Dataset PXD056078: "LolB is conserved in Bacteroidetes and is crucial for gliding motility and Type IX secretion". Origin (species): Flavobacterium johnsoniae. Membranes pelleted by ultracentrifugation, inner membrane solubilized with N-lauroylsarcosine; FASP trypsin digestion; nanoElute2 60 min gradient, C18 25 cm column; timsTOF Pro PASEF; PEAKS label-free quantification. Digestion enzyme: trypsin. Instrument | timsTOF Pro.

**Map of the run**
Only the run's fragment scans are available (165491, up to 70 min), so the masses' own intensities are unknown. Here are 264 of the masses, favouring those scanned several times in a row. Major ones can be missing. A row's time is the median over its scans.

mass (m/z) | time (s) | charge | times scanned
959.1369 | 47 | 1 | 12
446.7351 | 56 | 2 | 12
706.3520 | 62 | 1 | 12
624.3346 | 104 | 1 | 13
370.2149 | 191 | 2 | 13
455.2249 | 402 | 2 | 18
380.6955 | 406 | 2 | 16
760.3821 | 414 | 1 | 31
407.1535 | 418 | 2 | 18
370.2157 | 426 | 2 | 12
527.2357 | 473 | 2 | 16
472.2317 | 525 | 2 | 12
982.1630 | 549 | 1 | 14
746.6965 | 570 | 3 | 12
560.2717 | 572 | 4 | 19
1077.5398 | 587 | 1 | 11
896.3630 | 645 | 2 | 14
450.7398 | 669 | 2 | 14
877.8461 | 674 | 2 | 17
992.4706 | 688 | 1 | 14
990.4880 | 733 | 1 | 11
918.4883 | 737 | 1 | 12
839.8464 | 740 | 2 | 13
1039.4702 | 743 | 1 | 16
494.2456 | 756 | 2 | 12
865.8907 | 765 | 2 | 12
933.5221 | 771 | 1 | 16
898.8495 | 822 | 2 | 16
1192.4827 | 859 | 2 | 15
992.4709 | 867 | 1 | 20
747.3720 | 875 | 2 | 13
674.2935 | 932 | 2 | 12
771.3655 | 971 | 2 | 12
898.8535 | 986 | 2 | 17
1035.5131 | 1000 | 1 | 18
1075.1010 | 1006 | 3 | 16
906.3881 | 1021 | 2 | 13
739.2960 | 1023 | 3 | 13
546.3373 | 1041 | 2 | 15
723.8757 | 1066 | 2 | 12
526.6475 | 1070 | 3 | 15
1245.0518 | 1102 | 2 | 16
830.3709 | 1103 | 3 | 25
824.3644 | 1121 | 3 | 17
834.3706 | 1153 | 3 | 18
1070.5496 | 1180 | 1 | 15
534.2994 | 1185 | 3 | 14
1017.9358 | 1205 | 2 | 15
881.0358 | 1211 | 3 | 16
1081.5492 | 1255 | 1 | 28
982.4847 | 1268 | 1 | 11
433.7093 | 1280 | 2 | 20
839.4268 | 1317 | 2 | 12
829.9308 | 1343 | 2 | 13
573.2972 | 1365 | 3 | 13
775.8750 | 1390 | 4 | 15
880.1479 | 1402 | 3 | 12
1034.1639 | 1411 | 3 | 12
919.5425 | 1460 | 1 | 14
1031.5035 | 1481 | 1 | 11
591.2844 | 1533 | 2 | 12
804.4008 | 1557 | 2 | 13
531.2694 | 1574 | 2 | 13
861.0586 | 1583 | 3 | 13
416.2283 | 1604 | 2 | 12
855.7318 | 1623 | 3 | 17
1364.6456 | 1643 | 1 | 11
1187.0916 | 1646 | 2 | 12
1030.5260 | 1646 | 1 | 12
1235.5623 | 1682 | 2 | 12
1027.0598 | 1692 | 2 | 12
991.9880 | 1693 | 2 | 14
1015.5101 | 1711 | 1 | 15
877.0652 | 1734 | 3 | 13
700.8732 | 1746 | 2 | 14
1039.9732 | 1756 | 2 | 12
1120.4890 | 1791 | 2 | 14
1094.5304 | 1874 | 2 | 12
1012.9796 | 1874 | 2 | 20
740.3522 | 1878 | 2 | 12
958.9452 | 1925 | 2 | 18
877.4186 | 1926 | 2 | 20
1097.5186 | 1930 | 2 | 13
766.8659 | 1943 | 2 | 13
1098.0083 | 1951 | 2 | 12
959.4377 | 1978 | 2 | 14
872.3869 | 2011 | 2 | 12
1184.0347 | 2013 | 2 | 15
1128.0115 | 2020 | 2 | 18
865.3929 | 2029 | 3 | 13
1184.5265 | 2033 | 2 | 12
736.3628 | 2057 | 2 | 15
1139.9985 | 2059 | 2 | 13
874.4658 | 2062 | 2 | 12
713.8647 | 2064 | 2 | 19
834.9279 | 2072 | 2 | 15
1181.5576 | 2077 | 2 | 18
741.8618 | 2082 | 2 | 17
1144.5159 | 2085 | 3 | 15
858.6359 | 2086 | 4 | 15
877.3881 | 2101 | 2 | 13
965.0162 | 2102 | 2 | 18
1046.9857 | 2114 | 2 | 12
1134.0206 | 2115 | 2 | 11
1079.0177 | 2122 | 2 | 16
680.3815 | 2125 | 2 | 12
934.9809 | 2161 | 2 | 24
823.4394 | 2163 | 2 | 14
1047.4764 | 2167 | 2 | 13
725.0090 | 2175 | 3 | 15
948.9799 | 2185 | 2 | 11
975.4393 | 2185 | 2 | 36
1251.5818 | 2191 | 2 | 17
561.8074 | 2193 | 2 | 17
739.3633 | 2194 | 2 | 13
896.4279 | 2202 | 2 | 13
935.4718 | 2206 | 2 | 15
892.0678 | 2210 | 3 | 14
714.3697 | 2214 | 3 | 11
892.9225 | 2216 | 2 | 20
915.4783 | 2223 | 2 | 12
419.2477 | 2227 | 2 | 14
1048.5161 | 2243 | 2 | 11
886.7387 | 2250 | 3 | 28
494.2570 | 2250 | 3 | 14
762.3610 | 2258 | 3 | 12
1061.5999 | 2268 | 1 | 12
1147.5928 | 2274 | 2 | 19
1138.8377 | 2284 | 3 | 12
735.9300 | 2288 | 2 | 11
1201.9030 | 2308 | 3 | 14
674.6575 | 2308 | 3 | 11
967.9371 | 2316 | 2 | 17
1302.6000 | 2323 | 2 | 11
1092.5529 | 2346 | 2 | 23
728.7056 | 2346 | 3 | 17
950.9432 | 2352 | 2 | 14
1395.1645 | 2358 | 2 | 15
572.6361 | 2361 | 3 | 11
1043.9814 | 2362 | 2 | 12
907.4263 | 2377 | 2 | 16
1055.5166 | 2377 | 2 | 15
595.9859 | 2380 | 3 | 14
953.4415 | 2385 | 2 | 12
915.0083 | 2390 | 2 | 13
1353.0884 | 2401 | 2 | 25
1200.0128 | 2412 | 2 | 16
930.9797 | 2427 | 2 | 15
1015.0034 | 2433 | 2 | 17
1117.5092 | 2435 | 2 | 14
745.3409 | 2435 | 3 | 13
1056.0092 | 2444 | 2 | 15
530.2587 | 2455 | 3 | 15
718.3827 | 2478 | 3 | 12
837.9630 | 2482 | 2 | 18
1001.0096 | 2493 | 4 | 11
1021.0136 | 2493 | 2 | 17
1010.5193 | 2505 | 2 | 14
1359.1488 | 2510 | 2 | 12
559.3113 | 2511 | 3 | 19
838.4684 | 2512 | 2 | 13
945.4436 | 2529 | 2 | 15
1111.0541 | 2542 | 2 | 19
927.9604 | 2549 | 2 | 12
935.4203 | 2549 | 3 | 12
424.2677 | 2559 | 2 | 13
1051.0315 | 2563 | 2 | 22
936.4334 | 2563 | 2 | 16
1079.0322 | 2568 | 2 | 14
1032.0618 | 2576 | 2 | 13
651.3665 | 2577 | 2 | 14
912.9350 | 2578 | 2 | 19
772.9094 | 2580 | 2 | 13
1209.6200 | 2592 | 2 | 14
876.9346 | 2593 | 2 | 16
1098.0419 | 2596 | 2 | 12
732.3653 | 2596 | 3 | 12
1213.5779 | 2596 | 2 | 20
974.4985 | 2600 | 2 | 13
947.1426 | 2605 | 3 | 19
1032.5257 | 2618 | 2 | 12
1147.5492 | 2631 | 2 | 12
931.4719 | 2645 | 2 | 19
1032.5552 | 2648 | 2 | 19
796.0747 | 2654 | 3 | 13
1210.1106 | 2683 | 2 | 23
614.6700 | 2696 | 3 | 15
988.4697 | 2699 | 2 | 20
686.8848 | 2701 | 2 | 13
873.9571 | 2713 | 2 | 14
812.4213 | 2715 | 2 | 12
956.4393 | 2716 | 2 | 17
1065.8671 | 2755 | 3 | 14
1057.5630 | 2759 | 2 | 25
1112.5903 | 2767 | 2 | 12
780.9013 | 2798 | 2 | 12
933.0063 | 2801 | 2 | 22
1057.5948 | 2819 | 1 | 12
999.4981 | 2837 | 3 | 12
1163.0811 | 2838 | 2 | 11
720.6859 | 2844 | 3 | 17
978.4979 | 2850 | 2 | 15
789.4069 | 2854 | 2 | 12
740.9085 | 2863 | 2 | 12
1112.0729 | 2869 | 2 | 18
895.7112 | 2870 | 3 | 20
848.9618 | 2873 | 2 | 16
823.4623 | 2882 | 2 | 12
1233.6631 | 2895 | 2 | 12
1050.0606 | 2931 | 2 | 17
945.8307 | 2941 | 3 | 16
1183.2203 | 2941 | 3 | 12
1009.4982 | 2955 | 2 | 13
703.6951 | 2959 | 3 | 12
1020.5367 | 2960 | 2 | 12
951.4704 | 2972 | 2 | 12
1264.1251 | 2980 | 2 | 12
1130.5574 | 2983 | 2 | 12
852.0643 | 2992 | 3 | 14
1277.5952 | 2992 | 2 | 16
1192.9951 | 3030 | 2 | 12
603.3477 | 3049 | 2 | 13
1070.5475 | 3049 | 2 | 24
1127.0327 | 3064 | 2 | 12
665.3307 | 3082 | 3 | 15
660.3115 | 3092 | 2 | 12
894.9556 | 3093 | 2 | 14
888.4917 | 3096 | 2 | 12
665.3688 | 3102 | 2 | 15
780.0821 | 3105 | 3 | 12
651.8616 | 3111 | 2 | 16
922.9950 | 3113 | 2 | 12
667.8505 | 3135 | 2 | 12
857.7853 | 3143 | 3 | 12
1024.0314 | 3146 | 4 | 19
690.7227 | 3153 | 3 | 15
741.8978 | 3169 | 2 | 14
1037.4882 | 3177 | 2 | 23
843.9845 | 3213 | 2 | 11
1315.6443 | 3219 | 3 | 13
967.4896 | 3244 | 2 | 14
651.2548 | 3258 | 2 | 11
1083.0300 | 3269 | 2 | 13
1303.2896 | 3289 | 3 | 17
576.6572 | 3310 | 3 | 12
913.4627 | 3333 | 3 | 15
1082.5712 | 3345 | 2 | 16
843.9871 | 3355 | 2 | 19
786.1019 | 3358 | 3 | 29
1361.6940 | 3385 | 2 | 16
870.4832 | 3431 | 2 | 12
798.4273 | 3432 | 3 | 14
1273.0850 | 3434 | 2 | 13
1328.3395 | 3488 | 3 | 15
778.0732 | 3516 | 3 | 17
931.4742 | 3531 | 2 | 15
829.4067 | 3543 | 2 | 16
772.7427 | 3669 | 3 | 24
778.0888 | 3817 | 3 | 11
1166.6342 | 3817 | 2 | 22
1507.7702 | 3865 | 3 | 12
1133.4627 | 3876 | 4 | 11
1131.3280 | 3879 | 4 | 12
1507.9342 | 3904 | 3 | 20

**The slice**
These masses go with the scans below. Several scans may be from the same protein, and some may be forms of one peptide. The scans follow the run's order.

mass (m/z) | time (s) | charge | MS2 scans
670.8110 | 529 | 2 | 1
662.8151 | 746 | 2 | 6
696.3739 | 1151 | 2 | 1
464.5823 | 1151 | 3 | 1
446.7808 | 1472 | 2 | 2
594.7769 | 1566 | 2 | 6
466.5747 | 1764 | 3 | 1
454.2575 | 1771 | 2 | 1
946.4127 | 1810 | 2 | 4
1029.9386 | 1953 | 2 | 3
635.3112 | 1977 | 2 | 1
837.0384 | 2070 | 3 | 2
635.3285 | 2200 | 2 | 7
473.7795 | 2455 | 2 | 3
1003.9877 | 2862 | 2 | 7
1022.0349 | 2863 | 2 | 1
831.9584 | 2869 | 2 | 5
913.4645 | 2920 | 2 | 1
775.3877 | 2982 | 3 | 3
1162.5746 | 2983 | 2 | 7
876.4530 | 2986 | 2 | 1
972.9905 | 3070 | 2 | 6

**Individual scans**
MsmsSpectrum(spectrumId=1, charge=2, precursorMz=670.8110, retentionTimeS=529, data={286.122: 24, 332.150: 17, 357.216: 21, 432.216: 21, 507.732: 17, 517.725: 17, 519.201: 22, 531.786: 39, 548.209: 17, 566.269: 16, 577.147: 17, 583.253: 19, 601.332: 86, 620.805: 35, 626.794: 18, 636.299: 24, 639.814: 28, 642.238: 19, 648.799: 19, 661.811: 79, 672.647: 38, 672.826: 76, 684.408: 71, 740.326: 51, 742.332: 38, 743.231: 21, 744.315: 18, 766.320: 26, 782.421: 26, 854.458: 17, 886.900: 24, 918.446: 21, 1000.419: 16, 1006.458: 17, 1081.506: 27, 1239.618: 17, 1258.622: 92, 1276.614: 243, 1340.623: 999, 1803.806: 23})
Assigned peaks:
1081.51	y10
432.22	b5
661.81	precursor-H2O++
1340.62	precursor
Plausible peptides:
  TGTATM[+15.9949]KPDGSMK - low
  TGTATMKPDGSM[+15.9949]K - very low
The site of the modification is ambiguous.
Source protein: Hypothetical lipoprotein (Fjoh_0050, A5FNX9), if the peptide is right

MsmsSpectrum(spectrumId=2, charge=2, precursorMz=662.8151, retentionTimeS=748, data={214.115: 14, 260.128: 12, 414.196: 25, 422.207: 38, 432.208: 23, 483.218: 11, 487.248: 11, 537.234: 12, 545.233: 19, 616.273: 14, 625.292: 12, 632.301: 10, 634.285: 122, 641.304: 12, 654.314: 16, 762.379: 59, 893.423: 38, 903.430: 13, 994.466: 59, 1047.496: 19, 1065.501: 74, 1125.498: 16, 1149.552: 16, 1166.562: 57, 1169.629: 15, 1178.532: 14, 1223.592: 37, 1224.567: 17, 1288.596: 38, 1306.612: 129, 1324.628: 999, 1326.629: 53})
Assigned peaks:
422.21	y4
537.23	y5 +D
634.29	y6 +P
762.38	y7 +K
893.42	y8 +M
994.47	y9 +T
1065.50	y10 +A
1166.56	y11 +T
1223.59	y12 +G
260.13	b3 +TGT
432.21	b5 +AT
903.43	b9
1047.50	b11 +GS
1178.53	b12 +M
616.27	y6-H2O
414.20	b5-H2O
545.23	b6-H2O
654.31	precursor-NH3++
1324.63	precursor
Plausible peptides:
  TGTATMKPDGSMK - high
Source protein: Hypothetical lipoprotein (Fjoh_0050, A5FNX9)

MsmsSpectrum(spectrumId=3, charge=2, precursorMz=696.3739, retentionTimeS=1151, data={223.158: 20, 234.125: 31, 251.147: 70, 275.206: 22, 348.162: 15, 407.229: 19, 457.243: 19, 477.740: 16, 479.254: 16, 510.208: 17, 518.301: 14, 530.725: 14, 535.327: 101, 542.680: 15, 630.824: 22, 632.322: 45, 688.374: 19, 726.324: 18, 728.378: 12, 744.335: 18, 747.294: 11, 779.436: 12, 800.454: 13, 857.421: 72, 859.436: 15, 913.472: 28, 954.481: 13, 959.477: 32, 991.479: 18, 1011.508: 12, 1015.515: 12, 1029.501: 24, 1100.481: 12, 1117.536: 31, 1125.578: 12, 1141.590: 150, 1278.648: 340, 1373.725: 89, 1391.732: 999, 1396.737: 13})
Assigned peaks:
275.21	y2 +KK
535.33	y4 +PY
913.47	y7 +NTY
457.24	y7++
1141.59	y9 +LD
1278.65	y10 +H
251.15	b2 +IH
479.25	b4 +LD
857.42	b7 +NTY
954.48	b8 +P
477.74	b8++
1117.54	b9 +Y
518.30	y4-NH3
630.82	y10-H2O++
223.16	a2
1391.73	precursor
Plausible peptides:
  IHLDNTYPYKK - high
Source protein: Hypothetical lipoprotein (Fjoh_0050, A5FNX9)

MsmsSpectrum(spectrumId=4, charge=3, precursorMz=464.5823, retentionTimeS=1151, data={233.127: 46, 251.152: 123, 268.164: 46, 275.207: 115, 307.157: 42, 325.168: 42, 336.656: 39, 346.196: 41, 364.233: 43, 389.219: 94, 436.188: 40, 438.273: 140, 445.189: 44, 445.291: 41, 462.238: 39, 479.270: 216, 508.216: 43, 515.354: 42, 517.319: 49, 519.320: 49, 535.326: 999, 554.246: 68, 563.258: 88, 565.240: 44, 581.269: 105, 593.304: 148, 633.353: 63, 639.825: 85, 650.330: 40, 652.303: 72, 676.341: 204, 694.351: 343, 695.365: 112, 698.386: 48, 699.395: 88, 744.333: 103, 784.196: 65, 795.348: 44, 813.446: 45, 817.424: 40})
The same neutral mass as scan 3, at another charge and at about the same time. The peaks in common include scan 3's b2, y2 and y4.
Assigned peaks:
275.21	y2 +KK
438.27	y3 +Y
535.33	y4 +P
268.16	y4++
698.39	y5 +Y
639.83	y10++
251.15	b2 +IH
364.23	b3 +L
593.30	b5 +DN
694.35	b6 +T
676.34	b6-H2O
389.22	int. PYK
Plausible peptides:
  IHLDNTYPYKK - high
Source protein: Hypothetical lipoprotein (Fjoh_0050, A5FNX9)

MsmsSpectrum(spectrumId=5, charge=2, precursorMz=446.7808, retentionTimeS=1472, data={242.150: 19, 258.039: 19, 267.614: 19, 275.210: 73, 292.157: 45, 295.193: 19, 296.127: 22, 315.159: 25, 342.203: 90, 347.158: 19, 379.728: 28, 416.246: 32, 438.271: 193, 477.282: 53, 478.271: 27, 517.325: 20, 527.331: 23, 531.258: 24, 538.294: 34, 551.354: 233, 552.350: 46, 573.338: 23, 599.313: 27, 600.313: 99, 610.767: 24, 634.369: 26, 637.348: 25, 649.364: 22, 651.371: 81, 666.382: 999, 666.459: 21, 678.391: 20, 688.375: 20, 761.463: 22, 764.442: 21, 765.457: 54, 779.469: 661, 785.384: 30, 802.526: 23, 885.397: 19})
Assigned peaks:
275.21	y2 +KK
438.27	y3 +Y
551.35	y4 +L
666.38	y5 +D
779.47	y6 +L
342.20	b3 +LLD
649.36	y5-NH3
761.46	y6-H2O
Plausible peptides:
  LLDLYKK - medium
  LIDLYKK - very low
Mass alone cannot separate the I and L versions.
Source protein: Dehydrogenase, E1 component (Fjoh_2840, A5FG15)

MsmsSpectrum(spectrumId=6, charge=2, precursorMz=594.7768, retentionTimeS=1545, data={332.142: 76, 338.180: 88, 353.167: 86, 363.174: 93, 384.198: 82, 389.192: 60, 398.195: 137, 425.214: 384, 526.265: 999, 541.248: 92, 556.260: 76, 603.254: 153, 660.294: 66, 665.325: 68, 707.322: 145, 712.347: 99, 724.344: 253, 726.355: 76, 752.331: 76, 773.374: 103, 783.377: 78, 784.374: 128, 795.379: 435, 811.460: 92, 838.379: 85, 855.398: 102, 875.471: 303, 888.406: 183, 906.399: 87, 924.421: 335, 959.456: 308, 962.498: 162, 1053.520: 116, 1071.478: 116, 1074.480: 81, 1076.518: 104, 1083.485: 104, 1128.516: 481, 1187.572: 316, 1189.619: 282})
Assigned peaks: no assignments
Plausible peptides: unidentified

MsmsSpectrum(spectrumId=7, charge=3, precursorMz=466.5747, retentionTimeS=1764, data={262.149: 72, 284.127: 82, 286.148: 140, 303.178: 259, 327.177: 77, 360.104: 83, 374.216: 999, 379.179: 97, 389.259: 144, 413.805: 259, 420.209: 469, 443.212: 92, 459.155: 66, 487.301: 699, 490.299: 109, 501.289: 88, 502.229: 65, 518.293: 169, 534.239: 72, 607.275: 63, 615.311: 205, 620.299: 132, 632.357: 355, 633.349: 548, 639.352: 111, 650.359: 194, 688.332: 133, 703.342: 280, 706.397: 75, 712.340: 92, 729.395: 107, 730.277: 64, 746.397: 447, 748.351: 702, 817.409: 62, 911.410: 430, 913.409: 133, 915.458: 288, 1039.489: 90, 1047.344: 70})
Assigned peaks:
303.18	y3 +AGR
374.22	y4 +A
487.30	y5 +L
650.36	y6 +Y
389.26	b3 +KFI
518.29	b4 +E
748.35	b6 +DD
911.41	b7 +Y
286.15	y3-NH3
615.31	b5-H2O
490.30	a4
360.10	int. EDD
Plausible peptides:
  KFIEDDYLAAGR - high
Source protein: Hypothetical lipoprotein (Fjoh_0050, A5FNX9)

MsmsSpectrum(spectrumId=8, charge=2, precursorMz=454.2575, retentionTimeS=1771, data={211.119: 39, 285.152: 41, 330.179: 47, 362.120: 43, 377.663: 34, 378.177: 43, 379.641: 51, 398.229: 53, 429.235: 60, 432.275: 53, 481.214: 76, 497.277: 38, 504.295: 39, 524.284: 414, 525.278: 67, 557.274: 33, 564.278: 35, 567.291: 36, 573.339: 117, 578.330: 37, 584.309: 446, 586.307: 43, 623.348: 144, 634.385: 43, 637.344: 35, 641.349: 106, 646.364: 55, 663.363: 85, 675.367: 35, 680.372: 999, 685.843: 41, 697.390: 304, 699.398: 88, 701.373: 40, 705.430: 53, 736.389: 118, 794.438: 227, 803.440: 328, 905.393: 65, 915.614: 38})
Assigned peaks:
524.28	y4
623.35	y5 +V
680.37	y6 +G
285.15	b3 +NLG
Plausible peptides:
  NLGVFTTR - low
Source protein: Dehydrogenase, E1 component (Fjoh_2840, A5FG15), if the peptide is right

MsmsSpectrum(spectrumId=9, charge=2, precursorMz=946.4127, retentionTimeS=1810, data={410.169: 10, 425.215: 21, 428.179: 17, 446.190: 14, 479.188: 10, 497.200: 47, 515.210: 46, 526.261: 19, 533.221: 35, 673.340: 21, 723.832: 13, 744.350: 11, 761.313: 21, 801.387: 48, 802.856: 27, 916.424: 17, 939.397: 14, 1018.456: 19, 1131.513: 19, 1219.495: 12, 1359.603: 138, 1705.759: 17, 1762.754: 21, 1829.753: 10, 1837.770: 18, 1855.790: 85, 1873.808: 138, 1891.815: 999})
Assigned peaks:
425.22	y3 +SYR
526.26	y4 +T
673.34	y5 +F
801.39	y7 +GA
916.42	y8 +D
1131.51	y10 +NT
1359.60	y12 +PM
723.83	y13++ +S
802.86	y15++ +GT
1705.76	y16 +T
1762.75	y17 +G
446.19	b5
533.22	b6 +S
761.31	b8 +PM
1219.50	b13
428.18	b5-H2O
515.21	b6-H2O
1891.82	precursor
Plausible peptides:
  EGTGTSPMNTDGAFTSYR - high
Source protein: Hypothetical lipoprotein (Fjoh_0050, A5FNX9)

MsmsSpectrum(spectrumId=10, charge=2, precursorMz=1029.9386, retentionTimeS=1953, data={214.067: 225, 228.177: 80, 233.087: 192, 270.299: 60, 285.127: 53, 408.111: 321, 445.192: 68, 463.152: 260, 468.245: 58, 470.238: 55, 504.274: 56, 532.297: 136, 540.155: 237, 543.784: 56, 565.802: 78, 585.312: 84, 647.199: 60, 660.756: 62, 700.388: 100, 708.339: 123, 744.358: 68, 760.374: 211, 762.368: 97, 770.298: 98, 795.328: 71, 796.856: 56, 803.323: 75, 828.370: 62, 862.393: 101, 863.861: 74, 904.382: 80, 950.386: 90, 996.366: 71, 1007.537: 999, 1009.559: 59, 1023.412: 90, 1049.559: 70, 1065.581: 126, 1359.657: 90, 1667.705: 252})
Assigned peaks: no assignments
Plausible peptides: unidentified

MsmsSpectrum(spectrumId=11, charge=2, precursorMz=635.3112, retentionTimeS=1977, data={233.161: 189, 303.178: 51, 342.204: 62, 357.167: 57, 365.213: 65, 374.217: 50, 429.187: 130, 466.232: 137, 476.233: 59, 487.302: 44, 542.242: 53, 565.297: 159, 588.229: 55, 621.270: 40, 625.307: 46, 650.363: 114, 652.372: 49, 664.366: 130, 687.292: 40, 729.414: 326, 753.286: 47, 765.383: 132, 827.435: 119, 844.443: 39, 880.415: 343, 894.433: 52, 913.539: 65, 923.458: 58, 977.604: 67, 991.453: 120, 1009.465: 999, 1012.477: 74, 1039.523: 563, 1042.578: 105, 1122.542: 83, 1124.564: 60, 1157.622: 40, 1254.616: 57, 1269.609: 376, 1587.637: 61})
Against scan 7, the neutral mass is about 128.09 Da lighter. The peaks in common include that scan's y3, y4, y5 and y6.
Assigned peaks:
303.18	y3 +AGR
374.22	y4 +A
487.30	y5 +L
650.36	y6 +Y
765.38	y7 +D
880.42	y8 +D
1009.47	y9 +E
1122.54	y10 +I
991.45	y9-H2O
233.16	a2
1269.61	precursor
Plausible peptides:
  FIEDDYLAAGR - high
Source protein: Hypothetical lipoprotein (Fjoh_0050, A5FNX9)

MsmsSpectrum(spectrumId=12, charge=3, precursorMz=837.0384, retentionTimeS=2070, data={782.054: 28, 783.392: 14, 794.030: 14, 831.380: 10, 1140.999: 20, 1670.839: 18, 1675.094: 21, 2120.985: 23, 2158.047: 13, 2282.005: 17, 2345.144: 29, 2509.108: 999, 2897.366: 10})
Assigned peaks:
2120.99	y20
1141.00	y21++ +C[+57.0215]
831.38	precursor-NH3+++
2509.11	precursor
Plausible peptides:
  MPC[+57.0215]GGGTQAGPFHSQTNEAWFTK - low
Source protein: Dehydrogenase, E1 component (Fjoh_2840, A5FG15), if the peptide is right

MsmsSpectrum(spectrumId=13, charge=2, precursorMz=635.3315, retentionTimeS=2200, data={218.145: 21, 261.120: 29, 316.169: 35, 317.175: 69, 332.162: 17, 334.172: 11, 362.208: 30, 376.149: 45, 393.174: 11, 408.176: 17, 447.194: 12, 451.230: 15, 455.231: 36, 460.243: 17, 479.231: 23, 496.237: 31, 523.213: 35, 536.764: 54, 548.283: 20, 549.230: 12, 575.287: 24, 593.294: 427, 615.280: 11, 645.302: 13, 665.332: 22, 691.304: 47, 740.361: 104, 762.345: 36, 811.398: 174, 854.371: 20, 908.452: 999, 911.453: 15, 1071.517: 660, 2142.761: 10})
Assigned peaks:
496.24	y4
593.29	y5 +P
740.36	y6 +F
811.40	y7 +A
908.45	y8 +P
1071.52	y9 +Y
362.21	b3 +VVY
575.29	y5-H2O
332.16	int. YPA
376.15	int. PYD
479.23	int. YPAF
Plausible peptides:
  VVYPAFPYDAK - high
Source protein: Dehydrogenase, E1 component (Fjoh_2840, A5FG15)

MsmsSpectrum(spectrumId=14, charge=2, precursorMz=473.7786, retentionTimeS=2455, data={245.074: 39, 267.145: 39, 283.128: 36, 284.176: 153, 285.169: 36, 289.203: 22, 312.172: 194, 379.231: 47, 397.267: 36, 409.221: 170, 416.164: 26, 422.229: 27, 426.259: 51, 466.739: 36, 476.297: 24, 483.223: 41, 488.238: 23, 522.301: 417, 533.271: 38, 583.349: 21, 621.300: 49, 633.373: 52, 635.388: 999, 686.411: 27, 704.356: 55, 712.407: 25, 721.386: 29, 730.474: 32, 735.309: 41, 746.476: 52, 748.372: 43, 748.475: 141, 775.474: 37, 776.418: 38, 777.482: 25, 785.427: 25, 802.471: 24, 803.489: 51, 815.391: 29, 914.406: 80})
Assigned peaks: no assignments
Plausible peptides: no reliable match

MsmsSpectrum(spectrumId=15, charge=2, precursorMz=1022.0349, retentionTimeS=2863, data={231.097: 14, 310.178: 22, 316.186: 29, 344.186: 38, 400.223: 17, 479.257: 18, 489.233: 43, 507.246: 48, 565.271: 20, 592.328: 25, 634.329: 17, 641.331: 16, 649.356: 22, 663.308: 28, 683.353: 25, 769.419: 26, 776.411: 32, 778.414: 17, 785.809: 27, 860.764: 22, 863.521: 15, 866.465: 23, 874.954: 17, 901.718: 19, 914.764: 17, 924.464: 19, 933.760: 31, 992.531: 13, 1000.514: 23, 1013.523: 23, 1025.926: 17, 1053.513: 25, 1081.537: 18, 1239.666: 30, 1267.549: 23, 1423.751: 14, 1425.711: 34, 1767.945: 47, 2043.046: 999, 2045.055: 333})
Assigned peaks:
310.18	y2 +YK
924.46	y7
1053.51	y8 +E
634.33	y10++ +LT
1423.75	y12 +GV
507.25	b4
776.41	b7 +IGV
874.95	y15-H2O++
489.23	b4-H2O
1013.52	precursor-NH3++
2043.05	precursor
Plausible peptides:
  YLTEIGVLTEELDEKYK - fairly high
Source protein: Dehydrogenase, E1 component (Fjoh_2840, A5FG15)

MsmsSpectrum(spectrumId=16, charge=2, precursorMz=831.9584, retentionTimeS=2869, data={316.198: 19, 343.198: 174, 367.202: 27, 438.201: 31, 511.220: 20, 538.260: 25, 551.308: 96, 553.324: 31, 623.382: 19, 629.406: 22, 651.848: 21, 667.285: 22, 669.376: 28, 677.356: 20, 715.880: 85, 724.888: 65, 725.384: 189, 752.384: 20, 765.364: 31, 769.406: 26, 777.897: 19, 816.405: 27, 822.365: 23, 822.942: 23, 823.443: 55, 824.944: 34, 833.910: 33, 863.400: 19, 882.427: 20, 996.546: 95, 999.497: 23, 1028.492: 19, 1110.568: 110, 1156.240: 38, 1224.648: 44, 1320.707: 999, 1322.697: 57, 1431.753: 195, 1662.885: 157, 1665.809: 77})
Assigned peaks:
551.31	y5
1110.57	y10
1320.71	y12 +PL
724.89	y13++ +Q
343.20	b3 +TLQ
553.32	b5 +PL
769.41	b7 +DT
999.50	b9 +ET
651.85	y12-H2O++
1431.75	y13-NH3
715.88	y13-H2O++
752.38	b7-NH3
822.94	precursor-H2O++
823.44	precursor-NH3++
1662.89	precursor
Plausible peptides:
  TLQPLDTETIFASVK - fairly high
Source protein: Dehydrogenase, E1 component (Fjoh_2840, A5FG15)

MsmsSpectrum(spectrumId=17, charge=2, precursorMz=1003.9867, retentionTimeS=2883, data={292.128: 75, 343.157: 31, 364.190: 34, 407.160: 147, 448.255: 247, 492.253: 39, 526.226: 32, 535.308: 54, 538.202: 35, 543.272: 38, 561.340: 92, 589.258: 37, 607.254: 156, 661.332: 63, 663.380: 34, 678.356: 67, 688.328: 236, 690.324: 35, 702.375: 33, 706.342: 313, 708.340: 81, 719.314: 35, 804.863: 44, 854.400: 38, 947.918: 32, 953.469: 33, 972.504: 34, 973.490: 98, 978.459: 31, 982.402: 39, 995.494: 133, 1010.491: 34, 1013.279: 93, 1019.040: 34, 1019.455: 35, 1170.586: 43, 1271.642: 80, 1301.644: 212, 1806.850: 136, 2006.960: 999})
Assigned peaks:
448.26	y4
561.34	y5 +I
1301.64	y11
1806.85	y15
364.19	b3 +SIY
492.25	b4 +Q
706.34	b6 +DV
1019.46	b9 +PTD
543.27	y9-H2O++
589.26	b5-H2O
688.33	b6-H2O
995.49	precursor-NH3++
407.16	int. YQD
Plausible peptides:
  SIYQDVPTDYYTIPFGK - low
  SIYQDVPTDYYTLPFGK - low
Mass alone cannot separate the I and L versions.
Source protein: Dehydrogenase, E1 component (Fjoh_2840, A5FG15)

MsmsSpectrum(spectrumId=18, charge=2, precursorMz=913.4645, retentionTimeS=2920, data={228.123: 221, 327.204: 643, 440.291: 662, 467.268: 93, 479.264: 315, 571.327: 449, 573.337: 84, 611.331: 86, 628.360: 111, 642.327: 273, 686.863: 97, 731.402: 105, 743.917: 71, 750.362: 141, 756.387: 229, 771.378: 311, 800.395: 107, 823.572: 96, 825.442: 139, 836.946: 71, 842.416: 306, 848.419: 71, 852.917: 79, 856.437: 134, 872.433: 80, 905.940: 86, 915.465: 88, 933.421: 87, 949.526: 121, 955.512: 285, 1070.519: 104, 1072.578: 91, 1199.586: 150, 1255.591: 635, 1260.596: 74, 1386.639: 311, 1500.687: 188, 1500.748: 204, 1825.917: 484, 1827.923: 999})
Assigned peaks:
479.26	y5
642.33	y6 +Y
771.38	y7 +E
842.42	y8 +A
1070.52	y10 +DI
1255.59	y12 +GQ
1386.64	y13 +M
750.36	y14++ +I
856.44	y16++ +LV
327.20	b3 +NLV
440.29	b4 +I
571.33	b5 +M
628.36	b6 +G
611.33	b6-NH3
1825.92	precursor
Plausible peptides:
  NLVIMGQDIAEYGGAFK - high
Source protein: Dehydrogenase, E1 component (Fjoh_2840, A5FG15)

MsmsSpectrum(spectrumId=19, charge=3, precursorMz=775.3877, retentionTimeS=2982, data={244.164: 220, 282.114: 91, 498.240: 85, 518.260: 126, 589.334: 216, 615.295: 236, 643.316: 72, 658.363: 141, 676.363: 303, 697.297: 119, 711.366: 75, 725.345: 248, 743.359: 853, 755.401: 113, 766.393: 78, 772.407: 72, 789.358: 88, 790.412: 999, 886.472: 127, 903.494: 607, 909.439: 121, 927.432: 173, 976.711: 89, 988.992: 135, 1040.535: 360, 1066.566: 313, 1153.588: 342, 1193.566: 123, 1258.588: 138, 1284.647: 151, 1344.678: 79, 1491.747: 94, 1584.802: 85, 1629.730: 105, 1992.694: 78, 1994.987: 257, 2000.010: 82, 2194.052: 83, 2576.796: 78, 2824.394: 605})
Assigned peaks:
244.16	y2 +PK
589.33	y5 +PTF
676.36	y6 +S
790.41	y7 +N
903.49	y8 +L
1066.57	y9 +Y
1153.59	y10 +S
1284.65	y11 +M
1994.99	y18
615.30	b6
743.36	b7 +Q
927.43	b9 +PS
1040.54	b10 +I
1258.59	b12 +MS
658.36	y6-H2O
772.41	y7-H2O
886.47	y8-NH3
988.99	y18-H2O++
2194.05	y20-NH3
725.35	b7-H2O
909.44	b9-H2O
Plausible peptides:
  ITDPSTQPSIMSYLNSPTFPK - high
Source protein: Hypothetical lipoprotein (Fjoh_0050, A5FNX9)

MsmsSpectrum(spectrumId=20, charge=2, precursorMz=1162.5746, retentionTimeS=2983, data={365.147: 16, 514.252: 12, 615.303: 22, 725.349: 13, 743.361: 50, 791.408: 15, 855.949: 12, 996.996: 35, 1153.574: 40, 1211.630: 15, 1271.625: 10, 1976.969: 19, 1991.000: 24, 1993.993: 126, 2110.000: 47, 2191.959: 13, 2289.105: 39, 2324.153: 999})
The same neutral mass as scan 19, at another charge and at about the same time. The peaks in common include scan 19's b6, b7 and y10.
Assigned peaks:
1153.57	y10
791.41	y14++
2110.00	y19
514.25	b5
615.30	b6 +T
743.36	b7 +Q
1976.97	y18-H2O
725.35	b7-H2O
2324.15	precursor
Plausible peptides:
  ITDPSTQPSIMSYLNSPTFPK - fairly high
Source protein: Hypothetical lipoprotein (Fjoh_0050, A5FNX9)

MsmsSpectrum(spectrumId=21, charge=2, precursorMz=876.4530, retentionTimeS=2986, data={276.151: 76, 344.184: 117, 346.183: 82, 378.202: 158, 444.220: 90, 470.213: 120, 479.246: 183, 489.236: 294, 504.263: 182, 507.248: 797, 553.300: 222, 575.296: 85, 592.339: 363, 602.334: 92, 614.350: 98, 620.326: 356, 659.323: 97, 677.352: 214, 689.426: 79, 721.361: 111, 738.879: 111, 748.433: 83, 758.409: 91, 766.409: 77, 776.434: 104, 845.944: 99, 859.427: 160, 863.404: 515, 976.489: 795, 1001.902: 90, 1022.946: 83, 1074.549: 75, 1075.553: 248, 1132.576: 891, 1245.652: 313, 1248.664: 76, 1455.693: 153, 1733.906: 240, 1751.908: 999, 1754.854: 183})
Assigned peaks:
276.15	y2 +EK
504.26	y4 +LD
863.40	y7 +TEE
976.49	y8 +L
1075.55	y9 +V
1132.58	y10 +G
1245.65	y11 +I
378.20	b3 +YLT
507.25	b4 +E
620.33	b5 +I
677.35	b6 +G
776.43	b7 +V
489.24	b4-H2O
758.41	b7-H2O
592.34	a5
1751.91	precursor
344.18	int. LTE
Plausible peptides:
  YLTEIGVLTEELDEK - high
Source protein: Dehydrogenase, E1 component (Fjoh_2840, A5FG15)

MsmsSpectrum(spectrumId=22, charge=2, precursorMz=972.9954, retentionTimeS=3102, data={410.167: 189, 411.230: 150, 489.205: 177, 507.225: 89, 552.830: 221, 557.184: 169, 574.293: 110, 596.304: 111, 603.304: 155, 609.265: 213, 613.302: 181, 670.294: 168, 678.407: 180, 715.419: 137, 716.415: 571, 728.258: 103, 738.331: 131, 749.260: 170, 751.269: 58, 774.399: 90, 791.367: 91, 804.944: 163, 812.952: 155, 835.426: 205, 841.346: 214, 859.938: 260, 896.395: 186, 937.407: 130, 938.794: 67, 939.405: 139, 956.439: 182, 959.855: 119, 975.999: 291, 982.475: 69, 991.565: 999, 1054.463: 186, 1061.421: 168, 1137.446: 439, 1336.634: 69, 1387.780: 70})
Assigned peaks: no assignments
Plausible peptides: unassigned

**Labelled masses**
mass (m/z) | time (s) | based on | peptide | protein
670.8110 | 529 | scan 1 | TGTATM[+15.9949]KPDGSMK (uncertain) | Hypothetical lipoprotein (A5FNX9), if the peptide is right
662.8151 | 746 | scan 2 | TGTATMKPDGSMK | Hypothetical lipoprotein (A5FNX9)
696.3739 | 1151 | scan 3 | IHLDNTYPYKK | Hypothetical lipoprotein (A5FNX9)
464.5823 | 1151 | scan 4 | IHLDNTYPYKK | Hypothetical lipoprotein (A5FNX9)
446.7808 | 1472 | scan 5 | LLDLYKK (I or L uncertain) | Dehydrogenase, E1 component (A5FG15)
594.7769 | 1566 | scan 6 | not assigned | -
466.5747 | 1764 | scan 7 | KFIEDDYLAAGR | Hypothetical lipoprotein (A5FNX9)
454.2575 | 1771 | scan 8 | NLGVFTTR (only a guess) | Dehydrogenase, E1 component (A5FG15), if the peptide is right
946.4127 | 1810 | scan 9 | EGTGTSPMNTDGAFTSYR | Hypothetical lipoprotein (A5FNX9)
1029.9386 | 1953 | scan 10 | not assigned | -
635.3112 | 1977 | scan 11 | FIEDDYLAAGR | Hypothetical lipoprotein (A5FNX9)
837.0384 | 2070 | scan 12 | MPC[+57.0215]GGGTQAGPFHSQTNEAWFTK (uncertain) | Dehydrogenase, E1 component (A5FG15), if the peptide is right
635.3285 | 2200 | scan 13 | VVYPAFPYDAK | Dehydrogenase, E1 component (A5FG15)
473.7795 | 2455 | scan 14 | not assigned | -
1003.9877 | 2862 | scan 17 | SIYQDVPTDYYTIPFGK (I or L uncertain) | Dehydrogenase, E1 component (A5FG15)
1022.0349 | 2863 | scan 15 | YLTEIGVLTEELDEKYK | Dehydrogenase, E1 component (A5FG15)
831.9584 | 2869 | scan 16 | TLQPLDTETIFASVK | Dehydrogenase, E1 component (A5FG15)
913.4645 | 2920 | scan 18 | NLVIMGQDIAEYGGAFK | Dehydrogenase, E1 component (A5FG15)
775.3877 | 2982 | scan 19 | ITDPSTQPSIMSYLNSPTFPK | Hypothetical lipoprotein (A5FNX9)
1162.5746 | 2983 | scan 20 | ITDPSTQPSIMSYLNSPTFPK | Hypothetical lipoprotein (A5FNX9)
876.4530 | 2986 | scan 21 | YLTEIGVLTEELDEK | Dehydrogenase, E1 component (A5FG15)
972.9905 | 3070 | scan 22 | not assigned | -

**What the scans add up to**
- Scans 2, 3, 4, 7, 9, 11, 19 and 20: 6 peptides of Hypothetical lipoprotein (Fjoh_0050, A5FNX9). These scans cover residues 74-94, 116-133, 183-195, 363-374 and 377-387 of its 388 residues. Scan 1 may belong here too.
- Scans 5, 13, 15, 16, 17, 18 and 21: 7 peptides of Dehydrogenase, E1 component (Fjoh_2840, A5FG15). These scans cover residues 13-19, 276-292, 360-376, 480-490, 514-530 and 571-585 of its 658 residues. Scans 8 and 12 may belong here too.